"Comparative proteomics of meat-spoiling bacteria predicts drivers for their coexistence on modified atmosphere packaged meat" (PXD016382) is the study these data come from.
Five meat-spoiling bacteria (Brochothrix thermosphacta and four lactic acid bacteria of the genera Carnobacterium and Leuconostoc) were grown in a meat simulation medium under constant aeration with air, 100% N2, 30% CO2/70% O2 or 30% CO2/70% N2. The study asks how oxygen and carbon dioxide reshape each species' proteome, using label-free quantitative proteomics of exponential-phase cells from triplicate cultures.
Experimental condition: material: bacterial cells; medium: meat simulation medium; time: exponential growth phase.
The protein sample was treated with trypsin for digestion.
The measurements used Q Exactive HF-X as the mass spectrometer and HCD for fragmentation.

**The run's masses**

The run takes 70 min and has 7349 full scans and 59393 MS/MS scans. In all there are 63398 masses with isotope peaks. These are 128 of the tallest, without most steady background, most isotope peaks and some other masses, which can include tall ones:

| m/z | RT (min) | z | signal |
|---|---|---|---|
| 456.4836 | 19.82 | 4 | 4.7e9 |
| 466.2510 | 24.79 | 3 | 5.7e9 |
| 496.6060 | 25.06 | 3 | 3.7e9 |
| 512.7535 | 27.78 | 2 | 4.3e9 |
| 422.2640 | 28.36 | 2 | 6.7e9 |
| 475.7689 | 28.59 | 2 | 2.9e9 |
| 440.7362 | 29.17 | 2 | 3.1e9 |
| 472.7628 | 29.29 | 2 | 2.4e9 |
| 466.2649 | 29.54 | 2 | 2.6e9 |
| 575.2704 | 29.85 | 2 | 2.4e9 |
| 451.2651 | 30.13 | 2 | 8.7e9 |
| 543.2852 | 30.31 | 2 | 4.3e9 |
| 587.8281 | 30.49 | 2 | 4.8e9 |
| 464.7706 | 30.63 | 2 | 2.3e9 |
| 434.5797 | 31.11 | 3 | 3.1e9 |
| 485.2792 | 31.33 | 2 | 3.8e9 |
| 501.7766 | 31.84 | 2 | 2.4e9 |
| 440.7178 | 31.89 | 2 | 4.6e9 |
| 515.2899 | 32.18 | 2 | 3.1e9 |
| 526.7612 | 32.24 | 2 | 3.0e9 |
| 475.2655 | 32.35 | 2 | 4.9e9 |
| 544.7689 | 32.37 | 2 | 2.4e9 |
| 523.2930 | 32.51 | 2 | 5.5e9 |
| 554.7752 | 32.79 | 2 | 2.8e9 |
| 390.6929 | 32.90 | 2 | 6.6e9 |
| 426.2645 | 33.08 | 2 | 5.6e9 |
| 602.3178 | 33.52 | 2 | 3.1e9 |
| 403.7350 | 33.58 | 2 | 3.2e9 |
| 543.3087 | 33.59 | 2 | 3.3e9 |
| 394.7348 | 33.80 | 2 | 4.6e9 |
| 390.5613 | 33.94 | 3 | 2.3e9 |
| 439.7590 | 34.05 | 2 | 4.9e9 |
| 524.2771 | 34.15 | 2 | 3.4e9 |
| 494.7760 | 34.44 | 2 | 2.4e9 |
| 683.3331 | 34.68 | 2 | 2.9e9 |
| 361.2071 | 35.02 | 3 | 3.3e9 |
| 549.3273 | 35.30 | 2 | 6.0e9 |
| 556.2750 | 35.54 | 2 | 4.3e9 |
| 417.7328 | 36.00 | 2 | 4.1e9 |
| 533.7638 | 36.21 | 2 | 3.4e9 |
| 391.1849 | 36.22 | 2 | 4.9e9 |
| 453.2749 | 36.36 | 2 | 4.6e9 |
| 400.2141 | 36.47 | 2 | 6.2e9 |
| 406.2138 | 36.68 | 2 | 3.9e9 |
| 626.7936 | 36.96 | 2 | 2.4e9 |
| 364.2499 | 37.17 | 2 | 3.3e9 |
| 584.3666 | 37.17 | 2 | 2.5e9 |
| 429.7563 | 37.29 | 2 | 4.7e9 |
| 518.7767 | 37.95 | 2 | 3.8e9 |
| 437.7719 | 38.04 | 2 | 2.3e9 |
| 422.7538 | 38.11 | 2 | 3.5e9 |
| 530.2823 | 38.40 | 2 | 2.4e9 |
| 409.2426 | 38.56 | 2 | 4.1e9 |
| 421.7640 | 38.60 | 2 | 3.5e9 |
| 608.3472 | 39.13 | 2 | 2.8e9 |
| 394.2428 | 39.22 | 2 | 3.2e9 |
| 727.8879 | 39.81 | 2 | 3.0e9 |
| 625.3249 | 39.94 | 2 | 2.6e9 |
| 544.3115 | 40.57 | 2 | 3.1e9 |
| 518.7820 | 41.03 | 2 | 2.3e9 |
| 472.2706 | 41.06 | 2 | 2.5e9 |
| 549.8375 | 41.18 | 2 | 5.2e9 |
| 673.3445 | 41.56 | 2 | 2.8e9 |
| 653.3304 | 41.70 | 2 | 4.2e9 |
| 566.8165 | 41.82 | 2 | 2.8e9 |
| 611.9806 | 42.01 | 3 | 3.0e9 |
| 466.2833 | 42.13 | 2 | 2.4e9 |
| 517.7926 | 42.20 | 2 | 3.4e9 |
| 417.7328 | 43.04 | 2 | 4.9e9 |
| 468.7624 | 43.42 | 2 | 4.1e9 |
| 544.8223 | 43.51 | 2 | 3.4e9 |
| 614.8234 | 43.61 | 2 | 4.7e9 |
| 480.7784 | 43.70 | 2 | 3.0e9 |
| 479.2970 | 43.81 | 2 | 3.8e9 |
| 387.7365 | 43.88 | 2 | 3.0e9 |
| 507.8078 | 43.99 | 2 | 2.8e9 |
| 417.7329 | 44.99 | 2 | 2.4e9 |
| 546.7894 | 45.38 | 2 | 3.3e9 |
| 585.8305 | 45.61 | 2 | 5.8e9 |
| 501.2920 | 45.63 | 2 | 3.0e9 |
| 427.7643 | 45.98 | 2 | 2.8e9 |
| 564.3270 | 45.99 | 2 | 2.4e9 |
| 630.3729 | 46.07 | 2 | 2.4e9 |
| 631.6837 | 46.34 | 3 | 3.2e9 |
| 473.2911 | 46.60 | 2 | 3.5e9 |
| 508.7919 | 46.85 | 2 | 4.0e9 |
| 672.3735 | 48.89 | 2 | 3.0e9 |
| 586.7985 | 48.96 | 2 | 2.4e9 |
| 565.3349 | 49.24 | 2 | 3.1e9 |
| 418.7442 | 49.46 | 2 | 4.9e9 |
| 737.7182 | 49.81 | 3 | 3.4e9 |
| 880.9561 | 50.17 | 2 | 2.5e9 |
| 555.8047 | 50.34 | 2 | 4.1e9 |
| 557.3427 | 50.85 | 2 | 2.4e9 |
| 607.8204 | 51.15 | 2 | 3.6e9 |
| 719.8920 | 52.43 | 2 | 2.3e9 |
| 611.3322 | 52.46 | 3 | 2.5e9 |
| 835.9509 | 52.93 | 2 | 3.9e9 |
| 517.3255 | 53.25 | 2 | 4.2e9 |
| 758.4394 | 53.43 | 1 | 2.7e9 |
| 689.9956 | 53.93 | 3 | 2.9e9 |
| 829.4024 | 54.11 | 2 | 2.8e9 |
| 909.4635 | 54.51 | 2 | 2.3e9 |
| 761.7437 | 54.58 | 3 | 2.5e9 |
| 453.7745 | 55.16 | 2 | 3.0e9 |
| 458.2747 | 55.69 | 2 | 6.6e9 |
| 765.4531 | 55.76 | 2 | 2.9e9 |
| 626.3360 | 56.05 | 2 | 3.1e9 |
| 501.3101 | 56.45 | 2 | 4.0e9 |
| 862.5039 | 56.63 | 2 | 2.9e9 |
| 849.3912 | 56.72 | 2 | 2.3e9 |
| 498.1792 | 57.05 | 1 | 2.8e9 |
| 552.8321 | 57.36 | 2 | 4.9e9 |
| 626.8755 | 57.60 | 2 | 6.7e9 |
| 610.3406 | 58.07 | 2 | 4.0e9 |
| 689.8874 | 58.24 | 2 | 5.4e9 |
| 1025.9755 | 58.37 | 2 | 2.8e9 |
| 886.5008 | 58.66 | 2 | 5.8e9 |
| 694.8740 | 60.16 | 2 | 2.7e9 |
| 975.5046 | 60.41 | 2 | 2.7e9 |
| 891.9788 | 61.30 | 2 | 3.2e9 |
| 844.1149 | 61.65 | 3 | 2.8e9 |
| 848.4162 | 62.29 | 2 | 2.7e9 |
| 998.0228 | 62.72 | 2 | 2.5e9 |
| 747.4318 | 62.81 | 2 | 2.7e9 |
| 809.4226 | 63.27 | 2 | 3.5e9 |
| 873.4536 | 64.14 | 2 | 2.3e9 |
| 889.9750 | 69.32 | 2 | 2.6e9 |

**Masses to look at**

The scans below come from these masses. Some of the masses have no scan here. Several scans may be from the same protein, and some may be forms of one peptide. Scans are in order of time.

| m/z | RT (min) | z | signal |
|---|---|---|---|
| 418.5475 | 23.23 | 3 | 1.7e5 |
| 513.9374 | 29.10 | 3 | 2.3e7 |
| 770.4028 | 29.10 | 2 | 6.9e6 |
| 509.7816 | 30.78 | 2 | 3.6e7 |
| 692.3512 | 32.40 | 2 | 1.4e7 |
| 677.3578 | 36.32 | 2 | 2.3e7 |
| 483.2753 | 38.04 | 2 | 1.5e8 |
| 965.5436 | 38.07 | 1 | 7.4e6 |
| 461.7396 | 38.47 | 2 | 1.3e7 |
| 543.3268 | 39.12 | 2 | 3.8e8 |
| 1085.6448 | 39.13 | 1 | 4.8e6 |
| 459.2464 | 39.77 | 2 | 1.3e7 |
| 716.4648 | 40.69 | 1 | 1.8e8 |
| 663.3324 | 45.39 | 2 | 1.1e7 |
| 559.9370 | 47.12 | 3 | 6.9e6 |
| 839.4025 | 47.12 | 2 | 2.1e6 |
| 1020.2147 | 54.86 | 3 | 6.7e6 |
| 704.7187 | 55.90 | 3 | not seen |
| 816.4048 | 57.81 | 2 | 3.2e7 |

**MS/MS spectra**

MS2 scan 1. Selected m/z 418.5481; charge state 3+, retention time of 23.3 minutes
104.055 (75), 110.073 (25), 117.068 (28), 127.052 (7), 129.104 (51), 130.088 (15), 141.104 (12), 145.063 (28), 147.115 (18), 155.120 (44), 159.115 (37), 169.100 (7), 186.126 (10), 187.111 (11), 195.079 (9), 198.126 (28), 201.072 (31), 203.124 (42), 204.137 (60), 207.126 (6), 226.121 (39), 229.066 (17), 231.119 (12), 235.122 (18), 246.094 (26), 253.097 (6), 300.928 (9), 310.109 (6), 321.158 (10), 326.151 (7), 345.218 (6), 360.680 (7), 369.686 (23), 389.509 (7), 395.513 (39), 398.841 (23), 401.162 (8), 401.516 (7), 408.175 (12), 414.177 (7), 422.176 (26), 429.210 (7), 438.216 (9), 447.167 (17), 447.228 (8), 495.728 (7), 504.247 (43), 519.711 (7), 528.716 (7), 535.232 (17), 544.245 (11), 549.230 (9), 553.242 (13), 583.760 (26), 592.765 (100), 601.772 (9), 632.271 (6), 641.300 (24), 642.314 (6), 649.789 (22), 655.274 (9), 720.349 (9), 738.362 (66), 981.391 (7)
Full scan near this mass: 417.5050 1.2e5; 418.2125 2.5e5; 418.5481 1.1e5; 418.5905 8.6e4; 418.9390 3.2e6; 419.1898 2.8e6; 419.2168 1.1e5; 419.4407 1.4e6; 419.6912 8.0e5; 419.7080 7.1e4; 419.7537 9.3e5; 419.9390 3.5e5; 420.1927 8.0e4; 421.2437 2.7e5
Candidate: NTVNVTGYNSGK (probable, 90%)
What each peak is: 147.115 is y1, 204.137 is y2, 429.210 is b4, 129.104 is y1-18, 130.088 is y1-17, 187.111 is y2-17

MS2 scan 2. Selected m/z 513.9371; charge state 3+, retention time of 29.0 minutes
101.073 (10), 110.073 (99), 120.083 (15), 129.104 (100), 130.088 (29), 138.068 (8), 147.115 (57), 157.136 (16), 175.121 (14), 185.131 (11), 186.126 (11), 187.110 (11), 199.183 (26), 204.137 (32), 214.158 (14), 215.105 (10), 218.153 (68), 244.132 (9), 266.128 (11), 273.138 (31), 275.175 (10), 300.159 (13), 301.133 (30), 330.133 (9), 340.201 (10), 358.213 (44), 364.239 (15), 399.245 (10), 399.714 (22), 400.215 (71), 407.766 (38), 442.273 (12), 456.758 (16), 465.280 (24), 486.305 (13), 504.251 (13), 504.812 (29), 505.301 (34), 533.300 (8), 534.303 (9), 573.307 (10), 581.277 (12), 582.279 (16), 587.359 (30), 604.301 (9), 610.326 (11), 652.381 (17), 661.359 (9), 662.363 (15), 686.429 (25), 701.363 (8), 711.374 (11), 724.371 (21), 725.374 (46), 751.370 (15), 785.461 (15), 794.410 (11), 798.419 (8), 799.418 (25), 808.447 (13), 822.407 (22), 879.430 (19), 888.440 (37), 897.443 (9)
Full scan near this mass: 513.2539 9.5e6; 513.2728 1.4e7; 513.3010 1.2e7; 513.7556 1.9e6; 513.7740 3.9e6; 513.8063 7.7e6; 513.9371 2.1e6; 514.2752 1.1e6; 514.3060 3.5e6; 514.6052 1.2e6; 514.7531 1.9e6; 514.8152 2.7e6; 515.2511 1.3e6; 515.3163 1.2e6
Candidate: RELSSQQTGFSTAK (probable, 90%)
What each peak is: 147.115 is y1, 218.153 is y2, 610.326 is y6, 711.374 is y7, 573.307 is b5, 701.363 is b6, 129.104 is y1-18, 130.088 is y1-17, 822.407 is y8-17, 101.073 is imm. Q, 120.083 is imm. F
Likely also present: LLHQISDAK, 2+, precursor 512.80. Ions: 364.239 is b3, 533.300 is y5, 661.359 is y6, 798.419 is y7

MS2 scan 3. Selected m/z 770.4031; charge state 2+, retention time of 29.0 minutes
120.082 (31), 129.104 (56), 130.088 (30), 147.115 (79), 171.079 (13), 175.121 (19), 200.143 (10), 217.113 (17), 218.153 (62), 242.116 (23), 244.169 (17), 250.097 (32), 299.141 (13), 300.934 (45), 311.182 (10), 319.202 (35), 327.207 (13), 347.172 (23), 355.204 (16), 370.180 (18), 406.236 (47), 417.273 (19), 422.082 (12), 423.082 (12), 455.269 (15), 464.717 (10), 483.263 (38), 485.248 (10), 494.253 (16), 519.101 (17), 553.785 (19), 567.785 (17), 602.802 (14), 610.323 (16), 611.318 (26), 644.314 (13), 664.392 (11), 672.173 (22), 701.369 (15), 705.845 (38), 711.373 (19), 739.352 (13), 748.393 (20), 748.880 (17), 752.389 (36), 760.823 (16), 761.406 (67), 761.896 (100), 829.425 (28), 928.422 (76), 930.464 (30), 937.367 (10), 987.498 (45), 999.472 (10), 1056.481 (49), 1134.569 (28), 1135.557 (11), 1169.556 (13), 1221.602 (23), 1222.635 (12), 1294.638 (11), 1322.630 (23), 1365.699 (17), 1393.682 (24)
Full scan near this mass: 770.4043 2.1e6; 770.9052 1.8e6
The same neutral mass as scan 2, at another charge and at about the same time. Recurring here: scan 2's b6, y1, y2, y6 and y7.
Candidate: RELSSQQTGFSTAK (secure, 99%)
What each peak is: 147.115 is y1, 218.153 is y2, 319.202 is y3, 406.236 is y4, 610.323 is y6, 711.373 is y7, 701.369 is b6, 829.425 is b7, 930.464 is b8, 987.498 is b9, 494.253 is b9^2, 1134.569 is b10, 567.785 is b10^2, 1221.602 is b11, 1322.630 is b12, 1393.682 is b13, 129.104 is y1-18, 130.088 is y1-17, 200.143 is y2-18, 1365.699 is y13-18, 485.248 is b9-18^2, 602.802 is b11-17^2, 761.406 is precursor-18^2, 761.896 is precursor-17^2, 120.082 is imm. F

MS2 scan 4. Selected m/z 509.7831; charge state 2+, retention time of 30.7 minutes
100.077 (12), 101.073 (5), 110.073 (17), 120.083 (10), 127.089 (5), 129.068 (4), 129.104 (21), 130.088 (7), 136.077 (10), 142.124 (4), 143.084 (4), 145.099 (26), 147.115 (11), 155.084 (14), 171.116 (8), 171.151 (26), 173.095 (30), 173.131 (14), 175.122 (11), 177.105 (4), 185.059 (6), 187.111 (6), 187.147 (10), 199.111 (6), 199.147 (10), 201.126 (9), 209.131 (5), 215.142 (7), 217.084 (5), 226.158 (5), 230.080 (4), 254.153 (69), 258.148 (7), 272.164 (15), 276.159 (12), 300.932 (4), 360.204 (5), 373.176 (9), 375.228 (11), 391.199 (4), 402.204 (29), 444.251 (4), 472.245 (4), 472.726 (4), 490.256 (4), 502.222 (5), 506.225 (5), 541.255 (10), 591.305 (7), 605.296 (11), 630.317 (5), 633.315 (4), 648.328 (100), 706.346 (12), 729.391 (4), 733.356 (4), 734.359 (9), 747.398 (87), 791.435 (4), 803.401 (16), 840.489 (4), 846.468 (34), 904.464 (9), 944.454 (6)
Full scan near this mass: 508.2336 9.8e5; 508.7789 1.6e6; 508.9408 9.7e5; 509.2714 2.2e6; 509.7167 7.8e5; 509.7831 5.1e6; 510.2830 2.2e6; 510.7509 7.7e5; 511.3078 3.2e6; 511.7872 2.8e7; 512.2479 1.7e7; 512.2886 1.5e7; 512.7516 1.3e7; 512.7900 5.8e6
Candidate: ATVVGTDVEK (secure, 99%)
What each peak is: 147.115 is y1, 276.159 is y2, 375.228 is y3, 490.256 is y4, 591.305 is y5, 648.328 is y6, 747.398 is y7, 846.468 is y8, 173.095 is b2, 272.164 is b3, 129.104 is y1-18, 130.088 is y1-17, 258.148 is y2-18, 472.245 is y4-18, 630.317 is y6-18, 729.391 is y7-18, 155.084 is b2-18, 254.153 is b3-18, 145.099 is a2, 171.151 is int. VV-28, 173.131 is int. TV-28, 199.147 is int. VV, 201.126 is int. TV, 217.084 is int. TD, 373.176 is int. VGTD

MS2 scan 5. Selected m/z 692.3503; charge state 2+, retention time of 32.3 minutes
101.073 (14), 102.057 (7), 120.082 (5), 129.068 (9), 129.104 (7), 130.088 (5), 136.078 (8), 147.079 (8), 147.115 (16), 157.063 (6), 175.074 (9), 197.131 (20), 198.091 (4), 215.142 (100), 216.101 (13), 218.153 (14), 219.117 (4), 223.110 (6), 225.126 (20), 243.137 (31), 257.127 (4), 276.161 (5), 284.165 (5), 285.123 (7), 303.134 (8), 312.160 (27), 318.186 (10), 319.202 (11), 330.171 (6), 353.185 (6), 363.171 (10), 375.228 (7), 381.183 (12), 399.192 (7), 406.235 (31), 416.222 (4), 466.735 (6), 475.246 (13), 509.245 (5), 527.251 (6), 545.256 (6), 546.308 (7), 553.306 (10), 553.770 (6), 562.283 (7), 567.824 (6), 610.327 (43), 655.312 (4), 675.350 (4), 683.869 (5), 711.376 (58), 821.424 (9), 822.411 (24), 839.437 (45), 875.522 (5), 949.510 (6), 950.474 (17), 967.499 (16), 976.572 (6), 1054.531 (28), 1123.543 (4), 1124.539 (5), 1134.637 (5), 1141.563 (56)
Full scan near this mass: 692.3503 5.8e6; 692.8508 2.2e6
Compared with scan 2, this peptide measures about 156.10 Da lighter. The peaks in common include scan 2's y1, y2, y6 and y7.
Candidate: ELSSQQTGFSTAK (secure, 99%)
What each peak is: 147.115 is y1, 218.153 is y2, 319.202 is y3, 406.235 is y4, 553.306 is y5, 610.327 is y6, 711.376 is y7, 839.437 is y8, 967.499 is y9, 1054.531 is y10, 1141.563 is y11, 243.137 is b2, 330.171 is b3, 129.104 is y1-18, 130.088 is y1-17, 821.424 is y8-18, 822.411 is y8-17, 950.474 is y9-17, 475.246 is y9-18^2, 1123.543 is y11-18, 1124.539 is y11-17, 562.283 is y11-18^2, 225.126 is b2-18, 312.160 is b3-18, 399.192 is b4-18, 527.251 is b5-18, 655.312 is b6-18, 102.057 is a1, 215.142 is a2, 147.079 is int. SS-28, 157.063 is int. SS-18, 175.074 is int. SS, 198.091 is int. SQ-18, 216.101 is int. SQ, 257.127 is int. QQ, 285.123 is int. SSQ-18, 303.134 is int. SSQ, 416.222 is int. LSSQ, 101.073 is imm. Q, 120.082 is imm. F

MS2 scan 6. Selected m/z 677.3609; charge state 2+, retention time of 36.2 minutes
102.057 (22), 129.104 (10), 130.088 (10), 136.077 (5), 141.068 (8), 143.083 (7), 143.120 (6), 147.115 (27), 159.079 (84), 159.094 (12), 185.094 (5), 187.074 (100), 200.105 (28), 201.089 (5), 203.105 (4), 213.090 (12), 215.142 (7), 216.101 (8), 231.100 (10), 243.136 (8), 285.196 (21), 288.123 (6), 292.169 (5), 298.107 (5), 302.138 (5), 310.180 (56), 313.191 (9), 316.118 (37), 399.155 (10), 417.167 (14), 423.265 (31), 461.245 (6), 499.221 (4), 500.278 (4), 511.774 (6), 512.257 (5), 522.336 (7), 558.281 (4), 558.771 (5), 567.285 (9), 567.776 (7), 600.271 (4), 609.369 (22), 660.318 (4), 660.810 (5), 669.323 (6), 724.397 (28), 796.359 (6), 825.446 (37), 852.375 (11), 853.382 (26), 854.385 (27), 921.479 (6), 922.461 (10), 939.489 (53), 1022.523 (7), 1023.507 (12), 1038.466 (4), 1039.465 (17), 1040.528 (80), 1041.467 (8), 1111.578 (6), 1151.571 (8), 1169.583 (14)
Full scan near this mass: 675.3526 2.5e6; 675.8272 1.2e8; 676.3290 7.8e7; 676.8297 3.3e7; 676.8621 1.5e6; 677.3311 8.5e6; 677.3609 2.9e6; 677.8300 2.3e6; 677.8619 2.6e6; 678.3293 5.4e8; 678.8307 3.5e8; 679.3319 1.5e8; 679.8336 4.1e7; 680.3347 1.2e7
Candidate: IETASEGSGVIYK (probable, 90%); IEATSEGSGVIYK (outside chance, 10%)
What each peak is for the leading candidate: 147.115 is y1, 310.180 is y2, 423.265 is y3, 522.336 is y4, 939.489 is y9, 1111.578 is y11, 243.136 is b2, 129.104 is y1-18, 130.088 is y1-17, 292.169 is y2-18, 921.479 is y9-18, 922.461 is y9-17, 461.245 is y9-18^2, 215.142 is a2, 288.123 is int. ASE, 302.138 is int. ETA, 102.057 is imm. E, 136.077 is imm. Y
Likely also present: AAGLWGGSSSENSK, 2+, precursor 675.82. Ions: 143.083 is b2, 200.105 is b3, 313.191 is b4, 852.375 is y9, 1038.466 is y10

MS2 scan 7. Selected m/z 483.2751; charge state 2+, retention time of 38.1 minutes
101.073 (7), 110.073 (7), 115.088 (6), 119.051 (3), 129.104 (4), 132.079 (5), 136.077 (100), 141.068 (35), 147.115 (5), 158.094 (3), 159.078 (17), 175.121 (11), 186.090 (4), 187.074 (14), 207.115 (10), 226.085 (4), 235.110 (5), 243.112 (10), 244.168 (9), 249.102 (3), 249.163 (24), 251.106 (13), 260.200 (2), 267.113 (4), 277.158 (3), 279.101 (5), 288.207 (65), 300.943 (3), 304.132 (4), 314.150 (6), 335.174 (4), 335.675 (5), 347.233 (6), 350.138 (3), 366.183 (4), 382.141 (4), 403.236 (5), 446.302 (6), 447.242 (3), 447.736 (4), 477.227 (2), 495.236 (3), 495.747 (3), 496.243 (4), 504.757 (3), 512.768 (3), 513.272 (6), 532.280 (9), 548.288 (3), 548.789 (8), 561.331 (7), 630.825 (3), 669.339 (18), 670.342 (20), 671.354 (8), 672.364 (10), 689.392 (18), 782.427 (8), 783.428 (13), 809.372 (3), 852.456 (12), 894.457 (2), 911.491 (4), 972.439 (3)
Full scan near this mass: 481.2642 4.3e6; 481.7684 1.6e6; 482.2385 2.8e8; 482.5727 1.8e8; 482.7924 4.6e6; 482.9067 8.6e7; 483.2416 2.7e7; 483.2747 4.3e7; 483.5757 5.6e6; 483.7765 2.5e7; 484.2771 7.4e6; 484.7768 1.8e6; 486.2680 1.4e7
Candidate: LYQDVSLK (secure, 99%)
What each peak is: 147.115 is y1, 260.200 is y2, 347.233 is y3, 446.302 is y4, 561.331 is y5, 689.392 is y6, 852.456 is y7, 277.158 is b2, 129.104 is y1-18, 672.364 is y6-17, 249.163 is a2, 101.073 is imm. Q, 136.077 is imm. Y
Likely also present: ADYANQLHEDLR, 3+, precursor 482.24. Ions: 175.121 is y1, 187.074 is b2, 288.207 is y2, 350.138 is b3, 403.236 is y3, 532.280 is y4, 669.339 is y5, 782.427 is y6

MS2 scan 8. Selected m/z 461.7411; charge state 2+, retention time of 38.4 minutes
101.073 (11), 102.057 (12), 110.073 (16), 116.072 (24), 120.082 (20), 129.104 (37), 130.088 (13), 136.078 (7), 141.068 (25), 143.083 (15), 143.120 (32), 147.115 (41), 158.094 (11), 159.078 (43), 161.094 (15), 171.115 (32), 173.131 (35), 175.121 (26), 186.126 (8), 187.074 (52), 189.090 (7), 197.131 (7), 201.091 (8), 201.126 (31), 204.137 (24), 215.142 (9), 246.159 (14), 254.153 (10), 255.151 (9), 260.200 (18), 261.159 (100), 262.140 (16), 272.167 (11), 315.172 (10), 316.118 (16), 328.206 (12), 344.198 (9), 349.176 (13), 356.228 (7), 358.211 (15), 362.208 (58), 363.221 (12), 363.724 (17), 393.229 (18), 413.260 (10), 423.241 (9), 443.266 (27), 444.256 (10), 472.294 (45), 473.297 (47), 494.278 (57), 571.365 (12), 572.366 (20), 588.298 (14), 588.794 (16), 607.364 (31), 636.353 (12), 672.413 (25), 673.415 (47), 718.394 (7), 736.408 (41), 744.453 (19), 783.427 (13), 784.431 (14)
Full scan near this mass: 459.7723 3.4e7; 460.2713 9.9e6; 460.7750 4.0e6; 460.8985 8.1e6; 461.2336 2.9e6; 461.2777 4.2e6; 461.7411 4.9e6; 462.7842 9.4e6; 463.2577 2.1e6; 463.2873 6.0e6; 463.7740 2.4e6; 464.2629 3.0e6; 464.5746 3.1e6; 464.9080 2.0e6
Candidate: GEEITFAR (secure, 99%)
What each peak is: 175.121 is y1, 246.159 is y2, 393.229 is y3, 494.278 is y4, 607.364 is y5, 736.408 is y6, 187.074 is b2, 316.118 is b3, 158.094 is y1-17, 718.394 is y6-18, 159.078 is a2, 102.057 is imm. E, 120.082 is imm. F

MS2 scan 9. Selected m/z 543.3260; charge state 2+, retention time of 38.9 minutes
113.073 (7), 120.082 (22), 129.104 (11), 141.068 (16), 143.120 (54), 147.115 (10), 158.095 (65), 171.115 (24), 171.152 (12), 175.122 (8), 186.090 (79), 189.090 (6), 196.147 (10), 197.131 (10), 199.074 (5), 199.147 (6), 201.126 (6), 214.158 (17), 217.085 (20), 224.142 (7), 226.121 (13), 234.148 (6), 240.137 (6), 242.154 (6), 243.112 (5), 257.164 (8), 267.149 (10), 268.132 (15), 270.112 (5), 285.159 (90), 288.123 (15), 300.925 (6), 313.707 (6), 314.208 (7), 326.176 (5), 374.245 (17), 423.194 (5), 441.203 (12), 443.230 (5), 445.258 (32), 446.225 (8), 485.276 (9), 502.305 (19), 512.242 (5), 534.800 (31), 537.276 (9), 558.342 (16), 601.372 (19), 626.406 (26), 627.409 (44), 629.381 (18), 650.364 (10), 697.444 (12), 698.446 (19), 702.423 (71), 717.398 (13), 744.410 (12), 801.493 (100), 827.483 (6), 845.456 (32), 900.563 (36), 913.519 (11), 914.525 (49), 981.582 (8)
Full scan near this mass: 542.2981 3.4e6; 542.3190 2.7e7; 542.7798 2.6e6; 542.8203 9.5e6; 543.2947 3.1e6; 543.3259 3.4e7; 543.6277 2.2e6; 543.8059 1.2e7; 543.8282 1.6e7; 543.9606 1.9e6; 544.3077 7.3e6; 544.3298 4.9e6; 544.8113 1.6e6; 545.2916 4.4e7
Candidate: NAVVTVQNLK (secure, 99%)
What each peak is: 147.115 is y1, 374.245 is y3, 502.305 is y4, 601.372 is y5, 702.423 is y6, 801.493 is y7, 900.563 is y8, 186.090 is b2, 285.159 is b3, 485.276 is b5, 129.104 is y1-18, 267.149 is b3-18, 268.132 is b3-17, 158.095 is a2, 257.164 is a3, 143.120 is int. AV-28, 171.115 is int. AV, 171.152 is int. VV-28, 199.147 is int. VV, 201.126 is int. VT, 243.112 is int. QN, 443.230 is int. TVQN
Likely also present: QLTDAIGVNR, 2+, precursor 543.81. Ions: 175.122 is y1, 242.154 is b2, 445.258 is y4, 558.342 is y5, 629.381 is y6, 744.410 is y7, 845.456 is y8

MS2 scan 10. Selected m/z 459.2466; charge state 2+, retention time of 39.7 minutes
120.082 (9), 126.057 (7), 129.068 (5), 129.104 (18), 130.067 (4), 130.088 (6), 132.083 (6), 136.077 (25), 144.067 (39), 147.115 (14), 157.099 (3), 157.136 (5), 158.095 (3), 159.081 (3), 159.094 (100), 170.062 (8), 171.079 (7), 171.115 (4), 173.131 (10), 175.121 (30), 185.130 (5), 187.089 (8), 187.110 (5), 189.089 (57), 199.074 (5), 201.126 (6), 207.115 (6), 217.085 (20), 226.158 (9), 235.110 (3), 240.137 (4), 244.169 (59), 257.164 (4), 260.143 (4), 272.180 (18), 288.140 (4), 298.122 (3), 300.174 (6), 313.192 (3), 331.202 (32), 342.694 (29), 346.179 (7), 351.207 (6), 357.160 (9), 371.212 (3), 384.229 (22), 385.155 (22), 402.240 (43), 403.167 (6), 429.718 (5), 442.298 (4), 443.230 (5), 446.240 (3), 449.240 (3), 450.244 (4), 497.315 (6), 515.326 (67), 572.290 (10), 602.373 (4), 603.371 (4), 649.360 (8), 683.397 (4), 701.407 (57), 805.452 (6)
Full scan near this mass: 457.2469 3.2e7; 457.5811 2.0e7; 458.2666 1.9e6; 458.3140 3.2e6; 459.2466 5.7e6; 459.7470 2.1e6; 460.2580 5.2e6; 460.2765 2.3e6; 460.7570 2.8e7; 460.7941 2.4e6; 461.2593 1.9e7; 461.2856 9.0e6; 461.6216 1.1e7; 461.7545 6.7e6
Candidate: DTWIASPK (secure, 99%)
What each peak is: 147.115 is y1, 244.169 is y2, 331.202 is y3, 402.240 is y4, 515.326 is y5, 701.407 is y6, 351.207 is y6^2, 217.085 is b2, 403.167 is b3, 129.104 is y1-18, 130.088 is y1-17, 226.158 is y2-18, 313.192 is y3-18, 384.229 is y4-18, 497.315 is y5-18, 683.397 is y6-18, 342.694 is y6-17^2, 199.074 is b2-18, 385.155 is b3-18, 189.089 is a2, 450.244 is precursor-18^2, 157.136 is int. IA-28, 185.130 is int. IA, 260.143 is int. TW-28, 272.180 is int. WI-28, 288.140 is int. TW, 300.174 is int. WI, 371.212 is int. WIA, 159.094 is imm. W

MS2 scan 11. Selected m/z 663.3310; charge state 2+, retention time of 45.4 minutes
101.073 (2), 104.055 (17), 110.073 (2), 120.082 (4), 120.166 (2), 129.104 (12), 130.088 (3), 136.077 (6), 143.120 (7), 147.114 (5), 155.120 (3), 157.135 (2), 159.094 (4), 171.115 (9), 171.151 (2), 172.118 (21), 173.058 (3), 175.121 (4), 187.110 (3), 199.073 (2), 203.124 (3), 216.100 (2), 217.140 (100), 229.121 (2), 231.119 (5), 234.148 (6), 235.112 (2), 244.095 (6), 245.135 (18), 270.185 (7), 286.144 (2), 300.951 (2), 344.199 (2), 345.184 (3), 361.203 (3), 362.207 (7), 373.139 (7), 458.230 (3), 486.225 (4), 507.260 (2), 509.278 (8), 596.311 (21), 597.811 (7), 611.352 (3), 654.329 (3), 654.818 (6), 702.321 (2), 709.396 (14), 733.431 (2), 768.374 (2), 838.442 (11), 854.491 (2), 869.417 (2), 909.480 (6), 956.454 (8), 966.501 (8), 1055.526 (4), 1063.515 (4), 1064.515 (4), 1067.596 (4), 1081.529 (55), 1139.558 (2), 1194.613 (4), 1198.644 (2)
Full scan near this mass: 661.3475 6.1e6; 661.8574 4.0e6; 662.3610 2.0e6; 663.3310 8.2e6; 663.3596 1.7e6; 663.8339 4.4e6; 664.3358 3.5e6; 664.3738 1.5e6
Candidate: MLN[Deamidated]GAEISFQSK (secure, 99%)
What each peak is: 147.114 is y1, 234.148 is y2, 362.207 is y3, 509.278 is y4, 596.311 is y5, 709.396 is y6, 838.442 is y7, 909.480 is y8, 966.501 is y9, 1081.529 is y10, 1194.613 is y11, 597.811 is y11^2, 245.135 is b2, 129.104 is y1-18, 130.088 is y1-17, 344.199 is y3-18, 345.184 is y3-17, 1063.515 is y10-18, 217.140 is a2, 654.329 is precursor-18^2, 654.818 is precursor-17^2, 173.058 is int. N[Deamidated]G, 216.100 is int. QS, 229.121 is int. LN[Deamidated], 235.112 is int. SF, 244.095 is int. N[Deamidated]GA, 286.144 is int. LN[Deamidated]G, 373.139 is int. N[Deamidated]GAE, 101.073 is imm. Q, 104.055 is imm. M, 120.082 is imm. F, 1064.515 is y10-18 iso1

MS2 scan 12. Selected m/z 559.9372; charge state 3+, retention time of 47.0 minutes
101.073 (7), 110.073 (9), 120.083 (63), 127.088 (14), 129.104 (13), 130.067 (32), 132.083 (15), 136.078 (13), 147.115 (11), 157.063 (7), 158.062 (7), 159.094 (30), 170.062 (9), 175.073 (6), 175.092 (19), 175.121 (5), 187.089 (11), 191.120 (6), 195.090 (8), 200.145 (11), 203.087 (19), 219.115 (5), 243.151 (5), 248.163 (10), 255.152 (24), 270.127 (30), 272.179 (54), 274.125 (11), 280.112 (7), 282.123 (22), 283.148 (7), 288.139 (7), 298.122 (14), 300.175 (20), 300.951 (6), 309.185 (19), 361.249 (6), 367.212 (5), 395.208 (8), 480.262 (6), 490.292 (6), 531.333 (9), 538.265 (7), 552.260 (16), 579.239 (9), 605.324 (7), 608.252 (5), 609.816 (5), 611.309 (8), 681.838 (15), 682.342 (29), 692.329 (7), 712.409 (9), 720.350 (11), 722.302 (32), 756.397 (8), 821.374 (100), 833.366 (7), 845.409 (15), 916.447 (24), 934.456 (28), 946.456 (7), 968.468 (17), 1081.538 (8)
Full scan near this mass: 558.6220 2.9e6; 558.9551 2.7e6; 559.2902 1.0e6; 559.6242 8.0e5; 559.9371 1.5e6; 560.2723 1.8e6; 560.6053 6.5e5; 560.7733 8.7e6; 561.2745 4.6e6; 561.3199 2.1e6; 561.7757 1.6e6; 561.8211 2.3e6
Candidate: EWSGHIFTDDELTK (secure, 99%)
What each peak is: 147.115 is y1, 248.163 is y2, 361.249 is y3, 490.292 is y4, 605.324 is y5, 720.350 is y6, 968.468 is y8, 609.816 is y10^2, 681.838 is y12^2, 129.104 is y1-18, 298.122 is b2-18, 579.239 is b5-18, 692.329 is b6-18, 288.139 is a2, 282.123 is int. SGH, 395.208 is int. SGHI, 110.073 is imm. H, 120.083 is imm. F, 159.094 is imm. W
Likely also present: AMAYAMFASR, 2+, precursor 559.77. Ions: 175.121 is y1, 203.087 is b2, 274.125 is b3, 480.262 is y4, 682.342 is y6, 845.409 is y7, 916.447 is y8

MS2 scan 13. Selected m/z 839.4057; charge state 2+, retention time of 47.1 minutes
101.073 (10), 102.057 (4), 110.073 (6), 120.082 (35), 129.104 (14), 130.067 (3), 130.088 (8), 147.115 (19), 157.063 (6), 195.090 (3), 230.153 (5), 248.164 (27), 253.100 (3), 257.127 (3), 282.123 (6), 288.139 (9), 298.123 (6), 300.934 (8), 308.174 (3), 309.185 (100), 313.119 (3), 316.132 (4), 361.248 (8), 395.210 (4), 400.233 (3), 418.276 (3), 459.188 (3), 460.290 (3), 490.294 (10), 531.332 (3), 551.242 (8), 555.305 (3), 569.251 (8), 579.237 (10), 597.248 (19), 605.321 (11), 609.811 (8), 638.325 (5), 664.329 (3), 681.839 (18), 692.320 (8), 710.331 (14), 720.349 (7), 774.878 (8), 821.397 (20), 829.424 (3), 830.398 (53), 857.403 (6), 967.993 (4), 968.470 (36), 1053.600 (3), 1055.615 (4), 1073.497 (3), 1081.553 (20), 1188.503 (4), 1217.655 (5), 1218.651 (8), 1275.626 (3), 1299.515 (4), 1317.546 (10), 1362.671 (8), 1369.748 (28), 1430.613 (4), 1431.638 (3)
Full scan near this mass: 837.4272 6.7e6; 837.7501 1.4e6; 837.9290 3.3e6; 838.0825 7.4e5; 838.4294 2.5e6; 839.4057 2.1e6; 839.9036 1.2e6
The same neutral mass as scan 12, in a different charge state and at about the same time. Recurring here: scan 12's y2, y3, y4, y5, y6, y8, y10^2 and y12^2.
Candidate: EWSGHIFTDDELTK (secure, 99%)
What each peak is: 147.115 is y1, 248.164 is y2, 361.248 is y3, 490.294 is y4, 605.321 is y5, 720.349 is y6, 821.397 is y7, 968.470 is y8, 1081.553 is y9, 609.811 is y10^2, 1275.626 is y11, 638.325 is y11^2, 1362.671 is y12, 681.839 is y12^2, 774.878 is y13^2, 316.132 is b2, 597.248 is b5, 710.331 is b6, 857.403 is b7, 1188.503 is b10, 1317.546 is b11, 129.104 is y1-18, 130.088 is y1-17, 230.153 is y2-18, 298.123 is b2-18, 579.237 is b5-18, 692.320 is b6-18, 102.057 is a1, 288.139 is a2, 569.251 is a5, 830.398 is precursor-18^2, 195.090 is int. GH, 282.123 is int. SGH, 308.174 is int. GHI, 395.210 is int. SGHI, 110.073 is imm. H, 120.082 is imm. F

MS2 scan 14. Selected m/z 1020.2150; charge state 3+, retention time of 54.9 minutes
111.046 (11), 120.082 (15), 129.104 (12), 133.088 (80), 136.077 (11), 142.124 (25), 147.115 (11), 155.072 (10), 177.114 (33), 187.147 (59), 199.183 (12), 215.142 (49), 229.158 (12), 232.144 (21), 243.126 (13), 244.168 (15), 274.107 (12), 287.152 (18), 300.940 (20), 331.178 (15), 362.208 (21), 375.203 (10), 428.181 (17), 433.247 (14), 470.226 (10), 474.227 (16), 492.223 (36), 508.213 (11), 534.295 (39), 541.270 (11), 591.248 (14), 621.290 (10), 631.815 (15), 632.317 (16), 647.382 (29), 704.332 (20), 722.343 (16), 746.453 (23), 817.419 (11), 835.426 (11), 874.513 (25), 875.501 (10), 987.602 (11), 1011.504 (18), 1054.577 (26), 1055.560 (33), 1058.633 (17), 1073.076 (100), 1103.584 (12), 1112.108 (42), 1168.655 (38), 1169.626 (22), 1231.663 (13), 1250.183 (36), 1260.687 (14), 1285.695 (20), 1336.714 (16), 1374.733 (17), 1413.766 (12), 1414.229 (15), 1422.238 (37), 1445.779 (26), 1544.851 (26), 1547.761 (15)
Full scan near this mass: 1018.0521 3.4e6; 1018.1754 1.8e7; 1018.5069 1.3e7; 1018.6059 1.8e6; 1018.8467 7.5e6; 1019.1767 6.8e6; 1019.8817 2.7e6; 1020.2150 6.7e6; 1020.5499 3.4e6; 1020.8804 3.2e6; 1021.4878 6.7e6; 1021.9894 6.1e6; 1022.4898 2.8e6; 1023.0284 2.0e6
Candidate: ITN[Deamidated]GTAYIITNNHVVANSDALQVITAGGTK as its M+1 isotope (probable, 90%)
What each peak is: 147.115 is y1, 362.208 is y4, 433.247 is y5, 534.295 is y6, 647.382 is y7, 746.453 is y8, 874.513 is y9, 987.602 is y10, 1058.633 is y11, 1260.687 is y13, 1374.733 is y14, 1445.779 is y15, 1544.851 is y16, 1055.560 is y21^2, 1112.108 is y22^2, 1168.655 is y23^2, 1250.183 is y24^2, 1285.695 is y25^2, 1422.238 is y28^2, 215.142 is b2, 722.343 is b7, 835.426 is b8, 129.104 is y1-18, 1103.584 is y22-17^2, 470.226 is b5-18, 541.270 is b6-18, 704.332 is b7-18, 817.419 is b8-18, 187.147 is a2, 274.107 is int. TN[Deamidated]G, 136.077 is imm. Y

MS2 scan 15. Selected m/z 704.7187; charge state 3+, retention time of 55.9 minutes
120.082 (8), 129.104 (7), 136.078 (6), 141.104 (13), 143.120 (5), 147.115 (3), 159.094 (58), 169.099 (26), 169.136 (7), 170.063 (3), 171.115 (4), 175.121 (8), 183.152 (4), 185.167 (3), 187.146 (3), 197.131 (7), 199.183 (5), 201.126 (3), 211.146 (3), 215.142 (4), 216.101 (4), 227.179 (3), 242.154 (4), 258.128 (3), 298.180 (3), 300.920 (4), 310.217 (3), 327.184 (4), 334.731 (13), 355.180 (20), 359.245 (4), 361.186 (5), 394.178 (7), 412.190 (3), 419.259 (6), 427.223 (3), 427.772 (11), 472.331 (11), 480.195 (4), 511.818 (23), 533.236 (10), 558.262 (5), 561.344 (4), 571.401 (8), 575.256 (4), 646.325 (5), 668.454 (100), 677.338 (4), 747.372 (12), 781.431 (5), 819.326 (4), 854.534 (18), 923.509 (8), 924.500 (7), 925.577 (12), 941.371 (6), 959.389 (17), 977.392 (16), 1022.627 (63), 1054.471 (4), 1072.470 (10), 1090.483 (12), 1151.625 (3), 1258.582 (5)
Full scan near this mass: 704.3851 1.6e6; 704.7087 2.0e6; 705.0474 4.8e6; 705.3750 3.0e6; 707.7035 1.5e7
Candidate: LLQGELLPTEGTITIGDGER (probable, 90%)
What each peak is: 175.121 is y1, 361.186 is y3, 533.236 is y5, 646.325 is y6, 747.372 is y7, 227.179 is b2, 1151.625 is b11, 199.183 is a2

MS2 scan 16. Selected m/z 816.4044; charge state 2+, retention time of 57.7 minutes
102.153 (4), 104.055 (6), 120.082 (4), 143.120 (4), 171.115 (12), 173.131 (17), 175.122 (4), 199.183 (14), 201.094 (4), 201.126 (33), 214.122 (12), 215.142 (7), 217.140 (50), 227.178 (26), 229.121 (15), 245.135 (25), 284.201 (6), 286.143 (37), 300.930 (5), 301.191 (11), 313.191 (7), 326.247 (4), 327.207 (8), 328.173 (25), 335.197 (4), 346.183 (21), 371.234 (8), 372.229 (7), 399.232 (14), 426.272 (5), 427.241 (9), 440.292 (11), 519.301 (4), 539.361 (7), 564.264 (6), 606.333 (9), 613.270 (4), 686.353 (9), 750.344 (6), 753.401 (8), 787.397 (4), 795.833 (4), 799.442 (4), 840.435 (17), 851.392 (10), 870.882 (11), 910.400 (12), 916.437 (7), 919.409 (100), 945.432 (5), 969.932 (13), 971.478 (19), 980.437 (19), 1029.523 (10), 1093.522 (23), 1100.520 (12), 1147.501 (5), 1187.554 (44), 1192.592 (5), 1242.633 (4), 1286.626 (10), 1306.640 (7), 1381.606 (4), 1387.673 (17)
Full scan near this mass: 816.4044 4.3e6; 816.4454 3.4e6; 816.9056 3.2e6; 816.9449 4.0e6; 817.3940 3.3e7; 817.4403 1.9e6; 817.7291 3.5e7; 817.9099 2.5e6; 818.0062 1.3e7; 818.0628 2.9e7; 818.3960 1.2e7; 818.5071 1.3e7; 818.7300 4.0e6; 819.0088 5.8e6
Candidate: MITVSEMSFSFAGPK (secure, 99%)
What each peak is: 301.191 is y3, 372.229 is y4, 519.301 is y5, 606.333 is y6, 753.401 is y7, 840.435 is y8, 971.478 is y9, 1100.520 is y10, 1187.554 is y11, 1286.626 is y12, 1387.673 is y13, 245.135 is b2, 346.183 is b3, 328.173 is b3-18, 427.241 is b4-18, 217.140 is a2, 104.055 is imm. M, 120.082 is imm. F

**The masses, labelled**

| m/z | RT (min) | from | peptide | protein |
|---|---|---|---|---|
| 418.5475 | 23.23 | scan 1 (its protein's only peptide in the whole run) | NTVNVTGYNSGK | rnhC (rests on one peptide) |
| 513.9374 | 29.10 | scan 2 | RELSSQQTGFSTAK | Serine protease, DegP/HtrA, do-like (A0ABM9V8J2) |
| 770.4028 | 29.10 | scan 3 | RELSSQQTGFSTAK | Serine protease, DegP/HtrA, do-like (A0ABM9V8J2) |
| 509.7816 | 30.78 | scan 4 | ATVVGTDVEK | Serine protease, DegP/HtrA, do-like (A0ABM9V8J2) |
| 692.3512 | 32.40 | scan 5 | ELSSQQTGFSTAK | Serine protease, DegP/HtrA, do-like (A0ABM9V8J2) |
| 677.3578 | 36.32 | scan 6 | IETASEGSGVIYK | Serine protease, DegP/HtrA, do-like (A0ABM9V8J2) |
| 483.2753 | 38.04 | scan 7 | LYQDVSLK | ABC transporter ATP-binding protein uup (A0A9Q3SY30) |
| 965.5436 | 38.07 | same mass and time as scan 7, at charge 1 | LYQDVSLK | ABC transporter ATP-binding protein uup (A0A9Q3SY30) |
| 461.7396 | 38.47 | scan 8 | GEEITFAR | DNA topoisomerase III (A0ABM9V6D6) |
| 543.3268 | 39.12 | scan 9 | NAVVTVQNLK | Serine protease, DegP/HtrA, do-like (A0ABM9V8J2) |
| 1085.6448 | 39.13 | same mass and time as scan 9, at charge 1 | NAVVTVQNLK | Serine protease, DegP/HtrA, do-like (A0ABM9V8J2) |
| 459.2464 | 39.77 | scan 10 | DTWIASPK | DNA topoisomerase III (A0ABM9V6D6) |
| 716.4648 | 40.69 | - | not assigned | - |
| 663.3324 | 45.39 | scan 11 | MLN[Deamidated]GAEISFQSK | DNA topoisomerase III (A0ABM9V6D6) |
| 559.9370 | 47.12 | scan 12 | EWSGHIFTDDELTK | DNA topoisomerase III (A0ABM9V6D6) |
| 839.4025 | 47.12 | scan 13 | EWSGHIFTDDELTK | DNA topoisomerase III (A0ABM9V6D6) |
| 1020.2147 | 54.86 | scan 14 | ITN[Deamidated]GTAYIITNNHVVANSDALQVITAGGTK as its M+1 isotope | Serine protease, DegP/HtrA, do-like (A0ABM9V8J2) |
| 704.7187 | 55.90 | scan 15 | LLQGELLPTEGTITIGDGER | ABC transporter ATP-binding protein uup (A0A9Q3SY30) |
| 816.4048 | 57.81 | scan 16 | MITVSEMSFSFAGPK | ABC transporter ATP-binding protein uup (A0A9Q3SY30) |

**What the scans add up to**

- Scans 2, 3, 4, 5, 6, 9 and 14: 6 peptides of Serine protease, DegP/HtrA, do-like (C122C_1498, A0ABM9V8J2). These scans cover residues 68-77, 105-147, 150-159 and 214-227 of its 289 residues.
- Scans 7, 15 and 16: 3 peptides of ABC transporter ATP-binding protein uup (C122C_1220, A0A9Q3SY30). These scans cover residues 1-23 and 46-65 of its 540 residues.
- Scans 8, 10, 11, 12 and 13: 4 peptides of DNA topoisomerase III (C122C_1421, A0ABM9V6D6). These scans cover residues 563-570 and 639-672 of its 706 residues.